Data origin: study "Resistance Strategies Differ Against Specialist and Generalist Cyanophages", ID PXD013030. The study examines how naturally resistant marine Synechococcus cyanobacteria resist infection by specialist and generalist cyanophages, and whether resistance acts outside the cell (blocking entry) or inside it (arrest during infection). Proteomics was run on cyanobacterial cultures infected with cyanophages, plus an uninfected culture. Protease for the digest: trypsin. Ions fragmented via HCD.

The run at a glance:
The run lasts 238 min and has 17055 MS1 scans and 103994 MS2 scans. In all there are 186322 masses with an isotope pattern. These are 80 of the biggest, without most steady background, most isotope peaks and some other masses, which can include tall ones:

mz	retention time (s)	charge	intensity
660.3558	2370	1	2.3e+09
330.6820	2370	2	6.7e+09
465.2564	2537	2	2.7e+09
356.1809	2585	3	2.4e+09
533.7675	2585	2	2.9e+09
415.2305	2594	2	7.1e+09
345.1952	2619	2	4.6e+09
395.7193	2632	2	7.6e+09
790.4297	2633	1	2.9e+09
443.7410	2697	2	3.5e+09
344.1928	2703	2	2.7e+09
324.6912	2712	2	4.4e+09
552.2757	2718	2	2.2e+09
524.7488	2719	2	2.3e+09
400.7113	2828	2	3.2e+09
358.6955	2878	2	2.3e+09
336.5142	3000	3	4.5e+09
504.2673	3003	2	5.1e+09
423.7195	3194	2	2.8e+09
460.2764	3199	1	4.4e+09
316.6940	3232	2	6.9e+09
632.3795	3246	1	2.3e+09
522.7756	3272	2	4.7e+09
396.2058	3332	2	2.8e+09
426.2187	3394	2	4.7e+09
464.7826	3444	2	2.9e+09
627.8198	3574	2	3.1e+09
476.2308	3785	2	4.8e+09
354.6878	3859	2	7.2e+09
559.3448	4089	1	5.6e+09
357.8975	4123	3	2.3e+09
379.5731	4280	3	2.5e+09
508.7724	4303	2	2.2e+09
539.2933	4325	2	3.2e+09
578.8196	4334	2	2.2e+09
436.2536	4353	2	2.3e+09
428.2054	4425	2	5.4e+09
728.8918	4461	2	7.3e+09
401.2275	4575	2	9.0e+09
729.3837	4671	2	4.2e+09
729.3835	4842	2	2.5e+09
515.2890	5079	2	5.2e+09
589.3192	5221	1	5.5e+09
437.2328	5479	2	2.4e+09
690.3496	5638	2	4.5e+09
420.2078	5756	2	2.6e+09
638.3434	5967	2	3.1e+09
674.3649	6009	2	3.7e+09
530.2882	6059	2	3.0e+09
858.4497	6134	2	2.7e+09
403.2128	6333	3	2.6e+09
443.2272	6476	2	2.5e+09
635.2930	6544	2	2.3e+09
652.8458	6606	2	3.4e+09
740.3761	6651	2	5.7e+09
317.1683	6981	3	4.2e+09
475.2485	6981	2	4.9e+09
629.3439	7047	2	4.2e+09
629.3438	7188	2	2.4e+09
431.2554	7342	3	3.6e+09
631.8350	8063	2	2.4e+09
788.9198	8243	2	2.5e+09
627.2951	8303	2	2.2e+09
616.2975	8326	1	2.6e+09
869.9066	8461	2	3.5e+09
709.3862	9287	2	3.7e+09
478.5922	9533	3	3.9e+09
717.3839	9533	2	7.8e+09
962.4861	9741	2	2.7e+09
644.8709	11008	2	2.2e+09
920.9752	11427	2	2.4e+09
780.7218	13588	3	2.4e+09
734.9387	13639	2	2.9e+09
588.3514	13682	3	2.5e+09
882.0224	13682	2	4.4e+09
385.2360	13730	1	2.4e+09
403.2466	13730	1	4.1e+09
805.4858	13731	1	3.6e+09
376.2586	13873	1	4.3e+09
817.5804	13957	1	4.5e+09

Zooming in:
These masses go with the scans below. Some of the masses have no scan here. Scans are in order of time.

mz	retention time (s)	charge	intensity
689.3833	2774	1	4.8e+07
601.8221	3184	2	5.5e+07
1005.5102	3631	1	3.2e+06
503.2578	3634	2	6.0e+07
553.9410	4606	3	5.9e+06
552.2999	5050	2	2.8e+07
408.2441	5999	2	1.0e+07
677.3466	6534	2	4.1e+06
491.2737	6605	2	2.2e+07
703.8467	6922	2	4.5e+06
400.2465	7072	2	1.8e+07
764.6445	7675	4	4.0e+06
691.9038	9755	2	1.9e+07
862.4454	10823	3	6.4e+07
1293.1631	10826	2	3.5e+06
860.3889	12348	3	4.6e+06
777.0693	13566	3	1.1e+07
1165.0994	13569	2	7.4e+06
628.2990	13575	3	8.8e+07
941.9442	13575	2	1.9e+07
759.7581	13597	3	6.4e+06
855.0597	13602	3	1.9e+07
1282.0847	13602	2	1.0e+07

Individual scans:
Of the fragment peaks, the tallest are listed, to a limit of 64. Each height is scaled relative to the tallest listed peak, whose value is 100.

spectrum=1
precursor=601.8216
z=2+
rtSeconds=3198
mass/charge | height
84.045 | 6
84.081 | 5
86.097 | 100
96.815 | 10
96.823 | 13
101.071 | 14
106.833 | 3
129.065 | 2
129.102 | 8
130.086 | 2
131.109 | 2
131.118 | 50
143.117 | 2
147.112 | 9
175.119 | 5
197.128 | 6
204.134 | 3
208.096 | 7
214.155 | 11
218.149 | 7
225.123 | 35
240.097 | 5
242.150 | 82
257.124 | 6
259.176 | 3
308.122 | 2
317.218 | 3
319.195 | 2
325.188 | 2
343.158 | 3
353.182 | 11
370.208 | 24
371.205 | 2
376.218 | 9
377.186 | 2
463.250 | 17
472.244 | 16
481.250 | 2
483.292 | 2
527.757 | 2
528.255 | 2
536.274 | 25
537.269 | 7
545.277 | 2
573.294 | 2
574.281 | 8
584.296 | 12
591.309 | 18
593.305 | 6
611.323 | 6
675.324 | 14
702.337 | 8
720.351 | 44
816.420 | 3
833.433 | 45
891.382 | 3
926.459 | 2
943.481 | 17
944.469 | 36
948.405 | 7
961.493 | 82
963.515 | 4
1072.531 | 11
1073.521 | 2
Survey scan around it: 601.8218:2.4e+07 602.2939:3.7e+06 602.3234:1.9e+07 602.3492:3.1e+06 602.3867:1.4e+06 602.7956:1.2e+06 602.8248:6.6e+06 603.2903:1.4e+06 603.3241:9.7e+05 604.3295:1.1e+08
Peak annotations: 84.05: imm. E-18 | 84.08: imm. K-17 | 86.10: imm. L/I | 101.07: imm. Q | 129.10: y1-18 | 130.09: y1-17 | 147.11: y1 | 214.16: a2 | 218.15: y2 | 225.12: b2-17 | 242.15: b2 | 257.12: int. QQ | 319.20: y3 | 353.18: b3-17 | 370.21: b3 | 376.22: y4 | 463.25: y5 | 472.24: y9-18^2 | 481.25: y9^2 | 483.29: b4 | 536.27: y10-18^2 | 545.28: y10^2 | 573.29: y6-18 | 574.28: y6-17 | 591.31: y6 | 593.31: prec-17^2 | 702.34: y7-18 | 720.35: y7 | 833.43: y8 | 943.48: y9-18 | 944.47: y9-17 | 961.49: y9 | 1072.53: y10-17
Putative peptide: LQQLEQSGTAK
Match confidence: 99%
Competing matches: none

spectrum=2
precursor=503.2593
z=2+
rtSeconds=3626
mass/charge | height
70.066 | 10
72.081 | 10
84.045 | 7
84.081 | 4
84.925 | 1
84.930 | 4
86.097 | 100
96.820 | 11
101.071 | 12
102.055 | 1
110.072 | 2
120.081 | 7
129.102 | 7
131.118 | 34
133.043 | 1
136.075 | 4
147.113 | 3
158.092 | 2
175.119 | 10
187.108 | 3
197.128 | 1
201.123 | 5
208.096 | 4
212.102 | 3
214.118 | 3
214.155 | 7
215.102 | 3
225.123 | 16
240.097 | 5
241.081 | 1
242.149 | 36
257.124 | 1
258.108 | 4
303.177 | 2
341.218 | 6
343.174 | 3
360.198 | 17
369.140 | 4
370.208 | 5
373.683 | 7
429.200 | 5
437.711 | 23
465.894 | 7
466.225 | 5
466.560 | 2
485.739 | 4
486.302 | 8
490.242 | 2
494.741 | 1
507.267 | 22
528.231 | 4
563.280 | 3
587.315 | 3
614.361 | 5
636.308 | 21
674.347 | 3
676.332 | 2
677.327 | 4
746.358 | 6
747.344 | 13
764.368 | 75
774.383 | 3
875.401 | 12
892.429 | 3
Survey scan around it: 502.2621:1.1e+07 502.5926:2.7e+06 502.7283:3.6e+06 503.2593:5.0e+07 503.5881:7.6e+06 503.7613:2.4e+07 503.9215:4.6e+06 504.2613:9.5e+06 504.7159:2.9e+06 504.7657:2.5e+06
Peak annotations: 84.05: imm. E-18 | 86.10: imm. L/I | 101.07: imm. Q | 102.06: imm. E | 120.08: imm. F | 158.09: y1-17 | 175.12: y1 | 214.16: a2 | 225.12: b2-17 | 240.10: int. QE-18 | 242.15: b2 | 257.12: int. QQ | 258.11: int. QE | 303.18: y2 | 343.17: y3-17 | 360.20: y3 | 370.21: b3 | 373.68: y6-18^2 | 437.71: y7-18^2 | 490.24: y4-17 | 494.74: prec-17^2 | 507.27: y4 | 636.31: y5 | 746.36: y6-18 | 747.34: y6-17 | 764.37: y6 | 875.40: y7-17 | 892.43: y7
Putative peptide: LQQEFGQR
Match confidence: 99%
Competing matches: none

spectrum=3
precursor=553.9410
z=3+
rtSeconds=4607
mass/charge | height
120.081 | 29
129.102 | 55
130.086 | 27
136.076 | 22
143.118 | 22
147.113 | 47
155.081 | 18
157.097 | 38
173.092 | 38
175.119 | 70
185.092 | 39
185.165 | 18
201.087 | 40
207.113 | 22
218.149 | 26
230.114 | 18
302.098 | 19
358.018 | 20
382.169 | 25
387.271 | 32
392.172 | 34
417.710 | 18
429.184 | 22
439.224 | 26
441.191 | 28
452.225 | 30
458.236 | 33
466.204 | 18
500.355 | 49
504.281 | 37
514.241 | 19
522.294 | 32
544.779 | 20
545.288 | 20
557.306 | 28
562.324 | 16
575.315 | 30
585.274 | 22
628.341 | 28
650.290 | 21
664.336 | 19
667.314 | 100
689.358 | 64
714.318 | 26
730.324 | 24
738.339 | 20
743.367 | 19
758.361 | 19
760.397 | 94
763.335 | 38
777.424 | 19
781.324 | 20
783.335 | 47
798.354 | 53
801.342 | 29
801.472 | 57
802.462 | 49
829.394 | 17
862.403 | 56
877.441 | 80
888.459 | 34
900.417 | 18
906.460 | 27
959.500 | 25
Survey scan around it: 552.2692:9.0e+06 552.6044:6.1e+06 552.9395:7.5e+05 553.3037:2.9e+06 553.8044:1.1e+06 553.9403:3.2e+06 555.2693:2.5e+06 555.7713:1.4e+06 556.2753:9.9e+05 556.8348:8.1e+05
Peak annotations: 175.12: y1 | 392.17: b7-18^2 | 504.28: y4 | 514.24: b4 | 557.31: y5-18 | 575.32: y5 | 585.27: b5 | 689.36: y6 | 714.32: b6 | 743.37: y7-17 | 760.40: y7 | 783.34: b7-18 | 801.34: b7 | 900.42: b8
Putative peptide: (cam)-GRDQAESVANASLER
Match confidence: 30%
Competing matches: GRD(cam)QAESVANASLER (prob. 25%)

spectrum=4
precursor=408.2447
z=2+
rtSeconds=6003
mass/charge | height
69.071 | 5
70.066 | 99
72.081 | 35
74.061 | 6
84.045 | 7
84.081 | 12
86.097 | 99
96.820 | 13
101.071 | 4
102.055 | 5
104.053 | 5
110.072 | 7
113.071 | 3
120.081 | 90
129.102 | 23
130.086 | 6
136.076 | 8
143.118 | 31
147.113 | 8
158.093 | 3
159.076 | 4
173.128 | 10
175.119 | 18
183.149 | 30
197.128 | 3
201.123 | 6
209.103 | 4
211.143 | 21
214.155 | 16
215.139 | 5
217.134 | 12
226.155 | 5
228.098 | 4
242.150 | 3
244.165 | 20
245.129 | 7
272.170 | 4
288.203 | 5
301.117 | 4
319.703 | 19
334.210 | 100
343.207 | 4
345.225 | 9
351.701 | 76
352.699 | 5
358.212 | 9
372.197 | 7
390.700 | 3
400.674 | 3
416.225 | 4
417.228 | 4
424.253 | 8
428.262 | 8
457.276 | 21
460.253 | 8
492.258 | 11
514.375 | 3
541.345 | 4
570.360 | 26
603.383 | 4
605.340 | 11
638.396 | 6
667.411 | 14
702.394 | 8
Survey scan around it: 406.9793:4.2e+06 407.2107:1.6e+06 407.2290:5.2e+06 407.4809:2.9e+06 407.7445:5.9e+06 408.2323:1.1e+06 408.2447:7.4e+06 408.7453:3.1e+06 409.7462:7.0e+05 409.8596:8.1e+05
Peak annotations: 70.07: imm. P | 86.10: imm. L/I | 104.05: imm. M | 158.09: y1-17 | 175.12: y1 | 183.15: a2 | 211.14: b2 | 319.70: y6-64^2 | 345.23: y3 | 351.70: y6^2 | 428.26: y4-64 | 492.26: y4 | 541.35: y5-64 | 605.34: y5 | 638.40: y6-64 | 702.39: y6
Putative peptide: IPLM(ox)IGR
Match confidence: 99%
Competing matches: none

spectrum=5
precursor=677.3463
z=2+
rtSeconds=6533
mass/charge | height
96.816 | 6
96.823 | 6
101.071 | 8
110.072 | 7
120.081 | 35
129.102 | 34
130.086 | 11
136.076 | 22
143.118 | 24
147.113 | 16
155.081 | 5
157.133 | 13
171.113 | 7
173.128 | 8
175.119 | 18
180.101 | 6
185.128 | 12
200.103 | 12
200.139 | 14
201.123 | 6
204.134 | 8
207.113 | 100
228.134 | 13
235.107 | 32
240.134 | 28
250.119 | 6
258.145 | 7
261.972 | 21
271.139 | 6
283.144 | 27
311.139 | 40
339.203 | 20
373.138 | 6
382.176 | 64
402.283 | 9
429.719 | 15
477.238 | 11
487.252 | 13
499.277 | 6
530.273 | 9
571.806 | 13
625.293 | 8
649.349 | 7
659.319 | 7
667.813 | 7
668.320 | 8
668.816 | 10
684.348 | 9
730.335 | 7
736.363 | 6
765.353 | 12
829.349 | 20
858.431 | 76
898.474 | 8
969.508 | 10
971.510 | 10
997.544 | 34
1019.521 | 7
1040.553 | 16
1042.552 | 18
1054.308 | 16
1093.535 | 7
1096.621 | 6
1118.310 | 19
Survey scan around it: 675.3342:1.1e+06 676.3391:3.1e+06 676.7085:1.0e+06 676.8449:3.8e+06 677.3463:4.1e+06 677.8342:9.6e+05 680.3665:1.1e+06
Peak annotations: 120.08: imm. F | 129.10: y1-18 | 130.09: y1-17 | 136.08: imm. Y | 147.11: y1 | 283.14: a2 | 311.14: b2 | 382.18: b3 | 402.28: y3 | 429.72: y7^2 | 858.43: y7 | 971.51: y8 | 1042.55: y9
Putative peptide: FYALPEDDVRK picked at isotope +1
Match confidence: 99%
Competing matches: none

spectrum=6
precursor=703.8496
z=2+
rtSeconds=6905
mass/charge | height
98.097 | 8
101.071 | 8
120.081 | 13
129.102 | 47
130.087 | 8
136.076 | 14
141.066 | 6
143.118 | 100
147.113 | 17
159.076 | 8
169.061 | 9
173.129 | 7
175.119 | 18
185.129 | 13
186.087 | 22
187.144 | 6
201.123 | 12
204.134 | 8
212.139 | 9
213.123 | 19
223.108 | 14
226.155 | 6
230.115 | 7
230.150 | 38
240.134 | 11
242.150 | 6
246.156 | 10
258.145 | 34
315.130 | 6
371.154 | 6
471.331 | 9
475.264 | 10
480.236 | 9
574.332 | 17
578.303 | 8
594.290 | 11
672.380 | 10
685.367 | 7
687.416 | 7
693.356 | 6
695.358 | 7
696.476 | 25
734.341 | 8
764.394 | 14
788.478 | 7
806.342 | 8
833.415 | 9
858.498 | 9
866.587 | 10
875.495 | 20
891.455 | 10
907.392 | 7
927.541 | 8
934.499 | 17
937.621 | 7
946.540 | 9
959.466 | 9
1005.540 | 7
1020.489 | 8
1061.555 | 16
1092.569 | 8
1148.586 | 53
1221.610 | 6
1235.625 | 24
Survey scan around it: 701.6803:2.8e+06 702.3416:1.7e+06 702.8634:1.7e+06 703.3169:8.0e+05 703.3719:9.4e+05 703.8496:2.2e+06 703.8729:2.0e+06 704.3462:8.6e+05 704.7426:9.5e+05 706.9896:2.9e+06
Peak annotations: 101.07: imm. Q | 120.08: imm. F | 129.10: y1-18 | 130.09: y1-17 | 147.11: y1 | 169.06: b2-17 | 186.09: b2 | 204.13: y2 | 315.13: b3 | 594.29: y5 | 693.36: y6 | 764.39: y7 | 934.50: y9 | 1005.54: y10 | 1092.57: y11 | 1221.61: y12
Putative peptide: GQESAGIAVFNEGK
Match confidence: 99%
Competing matches: none

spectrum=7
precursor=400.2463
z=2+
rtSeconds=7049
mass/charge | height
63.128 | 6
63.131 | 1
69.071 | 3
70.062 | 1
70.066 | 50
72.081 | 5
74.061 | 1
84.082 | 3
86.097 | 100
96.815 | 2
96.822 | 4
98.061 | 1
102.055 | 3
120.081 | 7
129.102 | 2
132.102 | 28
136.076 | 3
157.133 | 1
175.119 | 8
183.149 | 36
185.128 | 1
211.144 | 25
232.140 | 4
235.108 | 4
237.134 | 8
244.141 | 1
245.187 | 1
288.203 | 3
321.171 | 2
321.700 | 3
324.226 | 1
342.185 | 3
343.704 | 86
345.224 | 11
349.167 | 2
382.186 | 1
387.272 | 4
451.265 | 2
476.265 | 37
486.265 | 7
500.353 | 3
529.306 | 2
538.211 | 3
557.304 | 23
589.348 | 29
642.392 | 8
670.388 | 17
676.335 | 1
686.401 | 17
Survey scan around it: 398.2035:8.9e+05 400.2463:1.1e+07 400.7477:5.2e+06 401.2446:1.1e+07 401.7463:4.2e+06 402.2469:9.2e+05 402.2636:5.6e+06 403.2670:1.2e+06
Compared with scan 4, the neutral mass is about 16.00 Da lighter. Recurring here: scan 4's b2, y1 and y3. Shifted by that mass, divided by the ion's charge: that scan's y4 to 476.27, y5 to 589.35, y6 to 686.40, y6^2 to 343.70.
Peak annotations: 70.07: imm. P | 86.10: imm. L/I | 175.12: y1 | 183.15: a2 | 211.14: b2 | 232.14: y2 | 324.23: b3 | 342.19: int. PLM | 343.70: y6^2 | 345.22: y3 | 476.27: y4 | 589.35: y5 | 686.40: y6
Putative peptide: IPLMIGR
Match confidence: 99%
Competing matches: none

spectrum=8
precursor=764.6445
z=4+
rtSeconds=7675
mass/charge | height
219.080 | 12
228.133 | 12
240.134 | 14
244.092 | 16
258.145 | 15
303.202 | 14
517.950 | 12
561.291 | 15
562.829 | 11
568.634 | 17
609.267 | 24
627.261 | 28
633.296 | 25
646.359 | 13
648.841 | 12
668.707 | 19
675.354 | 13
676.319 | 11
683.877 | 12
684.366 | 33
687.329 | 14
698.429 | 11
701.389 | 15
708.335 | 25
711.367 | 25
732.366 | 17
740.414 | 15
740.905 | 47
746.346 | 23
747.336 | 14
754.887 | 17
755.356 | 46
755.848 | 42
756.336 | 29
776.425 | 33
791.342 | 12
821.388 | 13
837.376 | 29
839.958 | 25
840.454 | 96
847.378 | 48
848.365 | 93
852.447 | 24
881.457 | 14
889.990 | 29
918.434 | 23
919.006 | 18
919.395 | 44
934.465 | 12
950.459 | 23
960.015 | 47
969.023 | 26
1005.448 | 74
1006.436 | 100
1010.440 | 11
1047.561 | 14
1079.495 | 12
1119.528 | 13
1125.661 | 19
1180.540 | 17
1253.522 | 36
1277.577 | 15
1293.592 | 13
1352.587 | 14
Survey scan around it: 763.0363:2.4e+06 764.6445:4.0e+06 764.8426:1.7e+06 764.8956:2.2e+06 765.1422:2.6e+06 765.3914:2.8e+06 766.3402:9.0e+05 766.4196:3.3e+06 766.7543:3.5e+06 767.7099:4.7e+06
Peak annotations: nothing assigned
Putative peptide: no confident match
Several fragments fit a peptide of similar m/z: IKEQAKPIADSNAIAQVGTISAGNDEEVGK (4+), giving 303.20: y3 | 561.29: y5 | 676.32: y6 | 847.38: y8 | 1005.45: y10

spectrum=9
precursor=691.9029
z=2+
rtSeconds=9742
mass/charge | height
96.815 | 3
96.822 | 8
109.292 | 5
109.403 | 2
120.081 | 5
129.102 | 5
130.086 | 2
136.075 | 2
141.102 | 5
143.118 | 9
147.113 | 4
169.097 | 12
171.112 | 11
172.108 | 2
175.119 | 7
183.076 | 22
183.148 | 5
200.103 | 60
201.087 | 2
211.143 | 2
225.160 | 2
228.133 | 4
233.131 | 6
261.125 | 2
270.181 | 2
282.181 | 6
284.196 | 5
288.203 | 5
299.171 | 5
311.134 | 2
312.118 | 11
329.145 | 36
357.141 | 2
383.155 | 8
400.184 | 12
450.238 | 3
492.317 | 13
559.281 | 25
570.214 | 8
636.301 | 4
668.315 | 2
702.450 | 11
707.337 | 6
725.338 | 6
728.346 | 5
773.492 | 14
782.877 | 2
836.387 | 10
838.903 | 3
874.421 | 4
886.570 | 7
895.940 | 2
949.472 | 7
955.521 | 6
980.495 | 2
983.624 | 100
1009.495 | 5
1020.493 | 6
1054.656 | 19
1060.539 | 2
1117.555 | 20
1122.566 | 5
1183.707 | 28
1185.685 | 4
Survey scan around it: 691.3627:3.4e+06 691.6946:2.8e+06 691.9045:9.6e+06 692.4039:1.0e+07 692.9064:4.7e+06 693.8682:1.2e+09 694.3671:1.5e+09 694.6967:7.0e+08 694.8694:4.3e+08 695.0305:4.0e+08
Peak annotations: 141.10: int. AP-28 | 169.10: int. AP | 172.11: a2 | 175.12: y1 | 183.08: b2-17 | 183.15: int. PI-28 | 200.10: b2 | 201.09: int. EA | 211.14: int. PI | 282.18: int. API | 288.20: y2 | 311.13: b3-18 | 312.12: b3-17 | 329.15: b3 | 383.16: b4-17 | 400.18: b4 | 492.32: y9^2 | 702.45: y6 | 773.49: y7 | 886.57: y8 | 983.62: y9 | 1054.66: y10 | 1183.71: y11
Putative peptide: AQEAPIASTLLLR
Match confidence: 99%
Competing matches: none

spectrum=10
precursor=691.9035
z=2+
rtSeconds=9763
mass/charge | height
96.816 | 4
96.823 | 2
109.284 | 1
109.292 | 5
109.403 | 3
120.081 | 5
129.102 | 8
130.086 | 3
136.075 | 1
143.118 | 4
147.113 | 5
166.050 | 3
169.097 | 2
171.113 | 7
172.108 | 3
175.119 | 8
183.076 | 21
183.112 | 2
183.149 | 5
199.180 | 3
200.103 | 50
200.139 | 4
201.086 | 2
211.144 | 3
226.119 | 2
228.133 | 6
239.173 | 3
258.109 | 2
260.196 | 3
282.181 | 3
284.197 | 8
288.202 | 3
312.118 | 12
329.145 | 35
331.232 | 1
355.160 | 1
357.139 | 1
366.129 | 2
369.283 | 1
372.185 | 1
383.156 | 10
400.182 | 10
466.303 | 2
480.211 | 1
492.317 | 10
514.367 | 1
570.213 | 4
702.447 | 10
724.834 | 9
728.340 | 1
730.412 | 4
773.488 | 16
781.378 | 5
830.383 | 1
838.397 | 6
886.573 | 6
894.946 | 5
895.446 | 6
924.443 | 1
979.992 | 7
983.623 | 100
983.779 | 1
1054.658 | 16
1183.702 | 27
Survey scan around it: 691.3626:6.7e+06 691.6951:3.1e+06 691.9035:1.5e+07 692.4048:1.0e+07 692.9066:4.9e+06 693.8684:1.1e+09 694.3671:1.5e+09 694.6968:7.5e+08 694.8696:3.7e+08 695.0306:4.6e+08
The same precursor as scan 9 and at about the same time. Shared peaks include that scan's y2, y6, y7, y8, y9, y9^2, y10 and y11.
Peak annotations: 169.10: int. AP | 172.11: a2 | 175.12: y1 | 183.08: b2-17 | 183.15: int. PI-28 | 200.10: b2 | 201.09: int. EA | 211.14: int. PI | 258.11: int. QE | 282.18: int. API | 288.20: y2 | 312.12: b3-17 | 329.15: b3 | 372.19: a4 | 383.16: b4-17 | 400.18: b4 | 480.21: b5-17 | 492.32: y9^2 | 514.37: y4 | 702.45: y6 | 773.49: y7 | 886.57: y8 | 983.62: y9 | 1054.66: y10 | 1183.70: y11
Putative peptide: AQEAPIASTLLLR
Match confidence: 99%
Competing matches: none

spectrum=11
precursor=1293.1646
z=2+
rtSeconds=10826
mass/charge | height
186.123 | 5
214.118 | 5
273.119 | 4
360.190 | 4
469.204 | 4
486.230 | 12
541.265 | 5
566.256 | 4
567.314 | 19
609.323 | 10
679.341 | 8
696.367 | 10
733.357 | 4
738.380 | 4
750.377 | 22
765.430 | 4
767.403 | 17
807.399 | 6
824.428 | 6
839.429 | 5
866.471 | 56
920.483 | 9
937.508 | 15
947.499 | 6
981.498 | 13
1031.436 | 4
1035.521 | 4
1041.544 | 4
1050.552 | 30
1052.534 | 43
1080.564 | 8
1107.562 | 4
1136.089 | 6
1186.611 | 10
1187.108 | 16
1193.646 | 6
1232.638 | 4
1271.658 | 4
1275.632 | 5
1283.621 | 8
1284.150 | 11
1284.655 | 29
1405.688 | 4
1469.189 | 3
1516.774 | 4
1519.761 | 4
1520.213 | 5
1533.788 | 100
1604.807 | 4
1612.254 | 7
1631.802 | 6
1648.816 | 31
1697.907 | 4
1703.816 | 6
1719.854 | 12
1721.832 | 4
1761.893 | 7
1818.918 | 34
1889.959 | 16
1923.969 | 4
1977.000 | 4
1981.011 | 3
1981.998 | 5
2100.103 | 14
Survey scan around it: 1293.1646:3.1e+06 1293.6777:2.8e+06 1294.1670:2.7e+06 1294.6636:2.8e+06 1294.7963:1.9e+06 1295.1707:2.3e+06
Peak annotations: 186.12: a2 | 214.12: b2 | 273.12: int. TGN | 469.20: b5-17 | 486.23: b5 | 566.26: b6-17 | 567.31: int. PLAGID | 609.32: y5 | 679.34: b7-17 | 696.37: b7 | 750.38: b8-17 | 765.43: y6 | 767.40: b8 | 807.40: b9-17 | 824.43: b9 | 866.47: y7 | 920.48: b10-17 | 937.51: b10 | 981.50: y8 | 1041.54: y19-18^2 | 1050.55: y19^2 | 1052.53: b11 | 1080.56: y9 | 1107.56: y20^2 | 1136.09: y21^2 | 1186.61: y22^2 | 1187.11: y22^2 isotope | 1193.65: y10 | 1284.15: prec-18^2 | 1284.66: prec-17^2 | 1516.77: y13-17 | 1533.79: y13 | 1631.80: y14-17 | 1648.82: y14 | 1719.85: b17 | 1761.89: y15 | 1818.92: y16 | 1889.96: y17 | 1977.00: b19 | 2100.10: y19
Putative peptide: NVTGNPLAGIDPNEIVDTRPYTTK
Match confidence: 99%
Competing matches: none

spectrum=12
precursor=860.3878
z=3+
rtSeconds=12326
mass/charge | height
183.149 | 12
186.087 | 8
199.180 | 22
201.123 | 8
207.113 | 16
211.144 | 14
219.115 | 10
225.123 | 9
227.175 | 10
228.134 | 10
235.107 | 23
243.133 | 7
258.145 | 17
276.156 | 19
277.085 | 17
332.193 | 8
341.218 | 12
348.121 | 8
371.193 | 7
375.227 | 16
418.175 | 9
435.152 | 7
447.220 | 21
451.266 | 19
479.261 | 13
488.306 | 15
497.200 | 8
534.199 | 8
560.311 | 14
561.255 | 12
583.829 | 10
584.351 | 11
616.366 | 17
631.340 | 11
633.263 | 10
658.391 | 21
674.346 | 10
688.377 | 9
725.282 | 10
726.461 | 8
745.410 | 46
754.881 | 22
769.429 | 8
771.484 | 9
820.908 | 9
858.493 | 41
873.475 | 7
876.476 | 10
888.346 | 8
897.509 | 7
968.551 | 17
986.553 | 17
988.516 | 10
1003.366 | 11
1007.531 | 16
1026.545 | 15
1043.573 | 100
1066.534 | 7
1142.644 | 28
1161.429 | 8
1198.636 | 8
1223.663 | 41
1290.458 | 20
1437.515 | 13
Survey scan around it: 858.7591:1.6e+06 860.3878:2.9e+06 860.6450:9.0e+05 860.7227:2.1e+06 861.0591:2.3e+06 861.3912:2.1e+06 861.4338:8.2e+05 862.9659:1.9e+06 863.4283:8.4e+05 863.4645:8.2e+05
Peak annotations: 186.09: int. GQ | 207.11: a2 | 225.12: int. LE-18 | 235.11: b2 | 243.13: int. LE | 258.15: y2-18 | 276.16: y2 | 277.09: int. EM(ox) | 341.22: int. QLV | 348.12: int. AEM(ox) | 371.19: int. QLE | 375.23: y3 | 435.15: int. SAEM(ox) | 488.31: y4 | 497.20: b4 | 616.37: y5 | 725.28: b7 | 745.41: y6 | 858.49: y7 | 888.35: b8 | 968.55: y8-18 | 986.55: y8 | 1003.37: b9 | 1026.55: y9-17 | 1043.57: y9 | 1142.64: y10 | 1161.43: b11 | 1437.52: b13
Putative peptide: YAFDGGNYDSAEM(ox)VGQLEQLVEK
Match confidence: 99%
Competing matches: none

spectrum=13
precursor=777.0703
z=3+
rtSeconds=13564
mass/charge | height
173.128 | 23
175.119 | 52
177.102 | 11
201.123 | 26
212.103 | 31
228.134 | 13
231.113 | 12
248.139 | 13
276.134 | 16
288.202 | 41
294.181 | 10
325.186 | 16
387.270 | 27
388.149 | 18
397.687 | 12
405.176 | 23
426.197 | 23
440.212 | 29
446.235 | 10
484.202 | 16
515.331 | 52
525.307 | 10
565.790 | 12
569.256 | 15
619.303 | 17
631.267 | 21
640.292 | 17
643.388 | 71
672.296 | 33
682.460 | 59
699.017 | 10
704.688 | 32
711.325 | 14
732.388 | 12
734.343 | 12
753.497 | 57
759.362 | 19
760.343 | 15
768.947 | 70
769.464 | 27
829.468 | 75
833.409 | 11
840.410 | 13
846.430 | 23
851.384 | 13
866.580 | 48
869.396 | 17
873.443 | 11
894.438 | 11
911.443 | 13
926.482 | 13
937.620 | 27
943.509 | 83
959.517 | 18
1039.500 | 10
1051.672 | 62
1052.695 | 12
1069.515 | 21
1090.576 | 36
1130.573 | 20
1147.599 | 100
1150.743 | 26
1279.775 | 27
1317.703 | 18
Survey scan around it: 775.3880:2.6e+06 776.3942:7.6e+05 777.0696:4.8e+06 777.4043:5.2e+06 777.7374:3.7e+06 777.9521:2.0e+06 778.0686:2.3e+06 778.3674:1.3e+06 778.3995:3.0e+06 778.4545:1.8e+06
Peak annotations: 173.13: a2 | 175.12: y1 | 201.12: b2 | 212.10: int. PN | 228.13: int. NL | 288.20: y2 | 325.19: int. PNL | 387.27: y3 | 440.21: int. PNLD | 515.33: y4 | 525.31: b5 | 565.79: y9-17^2 | 569.26: int. PNLDE | 640.29: int. PNLDEA | 643.39: y5 | 829.47: y6 | 840.41: b8 | 911.44: b9 | 926.48: y7-17 | 943.51: y7 | 1069.52: b11 | 1090.58: y8 | 1130.57: y9-17 | 1147.60: y9 | 1317.70: y11
Putative peptide: ISPNLDEAATGLGFNWQQVLR
Match confidence: 99%
Competing matches: none

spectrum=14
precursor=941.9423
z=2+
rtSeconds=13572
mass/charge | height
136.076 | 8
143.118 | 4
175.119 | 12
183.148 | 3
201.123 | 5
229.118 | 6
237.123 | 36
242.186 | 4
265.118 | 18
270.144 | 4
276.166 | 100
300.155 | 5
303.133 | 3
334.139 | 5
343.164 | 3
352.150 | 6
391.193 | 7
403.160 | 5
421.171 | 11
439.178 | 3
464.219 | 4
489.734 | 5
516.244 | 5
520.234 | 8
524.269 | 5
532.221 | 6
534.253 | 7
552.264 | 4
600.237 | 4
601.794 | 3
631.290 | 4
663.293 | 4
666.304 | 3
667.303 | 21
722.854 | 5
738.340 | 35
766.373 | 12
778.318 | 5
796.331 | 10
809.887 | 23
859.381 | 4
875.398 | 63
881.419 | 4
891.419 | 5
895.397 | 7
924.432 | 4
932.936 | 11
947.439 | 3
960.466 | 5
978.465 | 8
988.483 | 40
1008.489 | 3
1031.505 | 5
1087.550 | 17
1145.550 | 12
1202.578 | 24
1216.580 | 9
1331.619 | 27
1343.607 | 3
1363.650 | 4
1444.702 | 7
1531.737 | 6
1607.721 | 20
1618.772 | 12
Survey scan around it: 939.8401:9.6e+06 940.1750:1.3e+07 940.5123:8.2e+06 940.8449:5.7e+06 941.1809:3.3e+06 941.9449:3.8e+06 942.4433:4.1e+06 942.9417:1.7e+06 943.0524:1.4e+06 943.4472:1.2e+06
Peak annotations: 136.08: imm. Y | 175.12: y1 | 201.12: int. SL | 237.12: a2 | 265.12: b2 | 276.17: y2 | 334.14: b3-18 | 352.15: b3 | 391.19: y3 | 421.17: b4-18 | 439.18: b4 | 520.23: y4 | 524.27: a5 | 534.25: b5-18 | 552.26: b5 | 601.79: y10^2 | 663.29: b6-18 | 667.30: y5 | 722.85: y12^2 | 738.34: y6 | 766.37: y13^2 | 778.32: b7-18 | 796.33: b7 | 809.89: y14^2 | 875.40: y7 | 891.42: y15^2 | 895.40: b8 | 932.94: prec-18^2 | 988.48: y8 | 1008.49: b9 | 1087.55: y9 | 1145.55: b10 | 1202.58: y10 | 1216.58: b11 | 1331.62: y11 | 1363.65: b12 | 1444.70: y12 | 1531.74: y13 | 1607.72: b14 | 1618.77: y14
Putative peptide: TYSSLEDVIHAFEDTR
Match confidence: 99%
Competing matches: none

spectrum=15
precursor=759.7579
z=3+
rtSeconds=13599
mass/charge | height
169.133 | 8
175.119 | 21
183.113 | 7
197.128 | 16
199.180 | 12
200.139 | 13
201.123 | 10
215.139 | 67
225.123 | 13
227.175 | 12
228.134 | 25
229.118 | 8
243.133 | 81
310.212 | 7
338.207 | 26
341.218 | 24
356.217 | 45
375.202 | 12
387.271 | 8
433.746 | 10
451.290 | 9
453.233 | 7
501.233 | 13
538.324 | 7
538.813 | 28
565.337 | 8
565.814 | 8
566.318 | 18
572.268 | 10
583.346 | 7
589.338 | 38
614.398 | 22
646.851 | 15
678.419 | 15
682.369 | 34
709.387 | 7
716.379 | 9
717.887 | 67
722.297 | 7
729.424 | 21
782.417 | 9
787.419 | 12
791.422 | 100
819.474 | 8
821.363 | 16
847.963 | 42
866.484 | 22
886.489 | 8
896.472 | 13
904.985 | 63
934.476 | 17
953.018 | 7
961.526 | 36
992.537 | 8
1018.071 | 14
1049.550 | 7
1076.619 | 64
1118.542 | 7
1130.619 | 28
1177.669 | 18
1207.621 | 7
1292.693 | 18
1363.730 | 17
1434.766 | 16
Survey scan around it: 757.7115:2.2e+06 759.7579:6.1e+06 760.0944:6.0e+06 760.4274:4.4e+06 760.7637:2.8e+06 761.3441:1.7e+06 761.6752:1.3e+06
Peak annotations: 175.12: y1 | 199.18: int. LL-28 | 200.14: int. LN-28 | 215.14: a2 | 225.12: b2-18 | 227.18: int. LL | 228.13: int. LN | 243.13: b2 | 338.21: b3-18 | 341.22: int. LLN | 356.22: b3 | 375.20: int. NLF | 387.27: y3 | 433.75: y8^2 | 451.29: b4-18 | 538.81: y10^2 | 565.34: b5-18 | 566.32: b5-17 | 583.35: b5 | 589.34: y11^2 | 614.40: y6 | 646.85: y12^2 | 678.42: b6-18 | 682.37: y13^2 | 717.89: y14^2 | 729.42: y7 | 782.42: y15-18^2 | 791.42: y15^2 | 847.96: y16^2 | 866.48: y8 | 896.47: b17^2 | 904.99: y17^2 | 953.02: y18-17^2 | 961.53: y18^2 | 1018.07: y19^2 | 1076.62: y10 | 1177.67: y11 | 1292.69: y12 | 1363.73: y13 | 1434.77: y14
Putative peptide: ELLLNLFAADTPLHDGAVLVR
Match confidence: 99%
Competing matches: none

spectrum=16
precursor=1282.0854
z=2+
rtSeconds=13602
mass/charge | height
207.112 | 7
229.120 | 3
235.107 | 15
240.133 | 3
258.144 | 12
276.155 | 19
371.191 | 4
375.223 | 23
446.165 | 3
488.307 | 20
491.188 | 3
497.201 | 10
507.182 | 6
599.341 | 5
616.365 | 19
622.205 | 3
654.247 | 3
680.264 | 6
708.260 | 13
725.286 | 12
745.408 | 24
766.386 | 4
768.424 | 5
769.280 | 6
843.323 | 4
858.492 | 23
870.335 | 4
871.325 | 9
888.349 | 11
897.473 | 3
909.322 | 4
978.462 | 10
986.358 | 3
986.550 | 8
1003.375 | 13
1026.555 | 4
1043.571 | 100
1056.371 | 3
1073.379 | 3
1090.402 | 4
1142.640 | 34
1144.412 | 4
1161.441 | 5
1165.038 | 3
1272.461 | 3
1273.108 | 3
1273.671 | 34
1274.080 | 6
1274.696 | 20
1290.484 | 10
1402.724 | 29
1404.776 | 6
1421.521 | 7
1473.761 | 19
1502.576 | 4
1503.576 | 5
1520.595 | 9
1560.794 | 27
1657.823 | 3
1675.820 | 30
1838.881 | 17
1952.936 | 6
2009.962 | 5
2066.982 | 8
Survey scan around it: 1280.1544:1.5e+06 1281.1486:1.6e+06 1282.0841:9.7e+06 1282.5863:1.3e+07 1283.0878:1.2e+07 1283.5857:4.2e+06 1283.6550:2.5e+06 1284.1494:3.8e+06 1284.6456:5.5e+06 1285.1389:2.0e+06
Compared with scan 12, this peptide measures about 15.99 Da lighter. The peaks in common include that scan's y3, y4, y5, y6, y7, y8, y9 and y10. Shifted by that mass: that scan's b13 to 1421.52.
Peak annotations: 207.11: a2 | 229.12: int. VE | 235.11: b2 | 258.14: y2-18 | 276.16: y2 | 371.19: int. QLE | 375.22: y3 | 488.31: y4 | 497.20: b4 | 599.34: y5-17 | 616.37: y5 | 708.26: b7-17 | 725.29: b7 | 745.41: y6 | 858.49: y7 | 870.34: b8-18 | 871.33: b8-17 | 888.35: b8 | 986.36: b9-17 | 986.55: y8 | 1003.38: b9 | 1026.56: y9-17 | 1043.57: y9 | 1073.38: b10-17 | 1090.40: b10 | 1142.64: y10 | 1144.41: b11-17 | 1161.44: b11 | 1165.04: y21^2 | 1273.67: y11 | 1290.48: b12 | 1402.72: y12 | 1421.52: b13 | 1473.76: y13 | 1502.58: b14-18 | 1503.58: b14-17 | 1520.60: b14 | 1560.79: y14 | 1657.82: y15-18 | 1675.82: y15 | 1838.88: y16 | 1952.94: y17 | 2009.96: y18 | 2066.98: y19
Putative peptide: YAFDGGNYDSAEMVGQLEQLVEK
Match confidence: 99%
Competing matches: none

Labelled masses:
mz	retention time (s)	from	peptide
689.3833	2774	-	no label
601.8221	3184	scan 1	LQQLEQSGTAK
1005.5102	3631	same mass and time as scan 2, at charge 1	LQQEFGQR
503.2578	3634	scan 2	LQQEFGQR
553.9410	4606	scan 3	(cam)-GRDQAESVANASLER (only a guess)
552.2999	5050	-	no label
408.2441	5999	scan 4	IPLM(ox)IGR
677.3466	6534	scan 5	FYALPEDDVRK picked at isotope +1
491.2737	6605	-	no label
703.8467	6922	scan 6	GQESAGIAVFNEGK
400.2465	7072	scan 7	IPLMIGR
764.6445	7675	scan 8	no label
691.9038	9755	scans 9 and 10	AQEAPIASTLLLR
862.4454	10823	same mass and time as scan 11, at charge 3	NVTGNPLAGIDPNEIVDTRPYTTK
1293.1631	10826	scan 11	NVTGNPLAGIDPNEIVDTRPYTTK
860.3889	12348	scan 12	YAFDGGNYDSAEM(ox)VGQLEQLVEK
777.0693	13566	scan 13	ISPNLDEAATGLGFNWQQVLR
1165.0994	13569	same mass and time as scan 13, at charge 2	ISPNLDEAATGLGFNWQQVLR
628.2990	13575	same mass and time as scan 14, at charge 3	TYSSLEDVIHAFEDTR
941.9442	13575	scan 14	TYSSLEDVIHAFEDTR
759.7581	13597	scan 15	ELLLNLFAADTPLHDGAVLVR
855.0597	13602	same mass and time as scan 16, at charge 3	YAFDGGNYDSAEMVGQLEQLVEK
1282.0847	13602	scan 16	YAFDGGNYDSAEMVGQLEQLVEK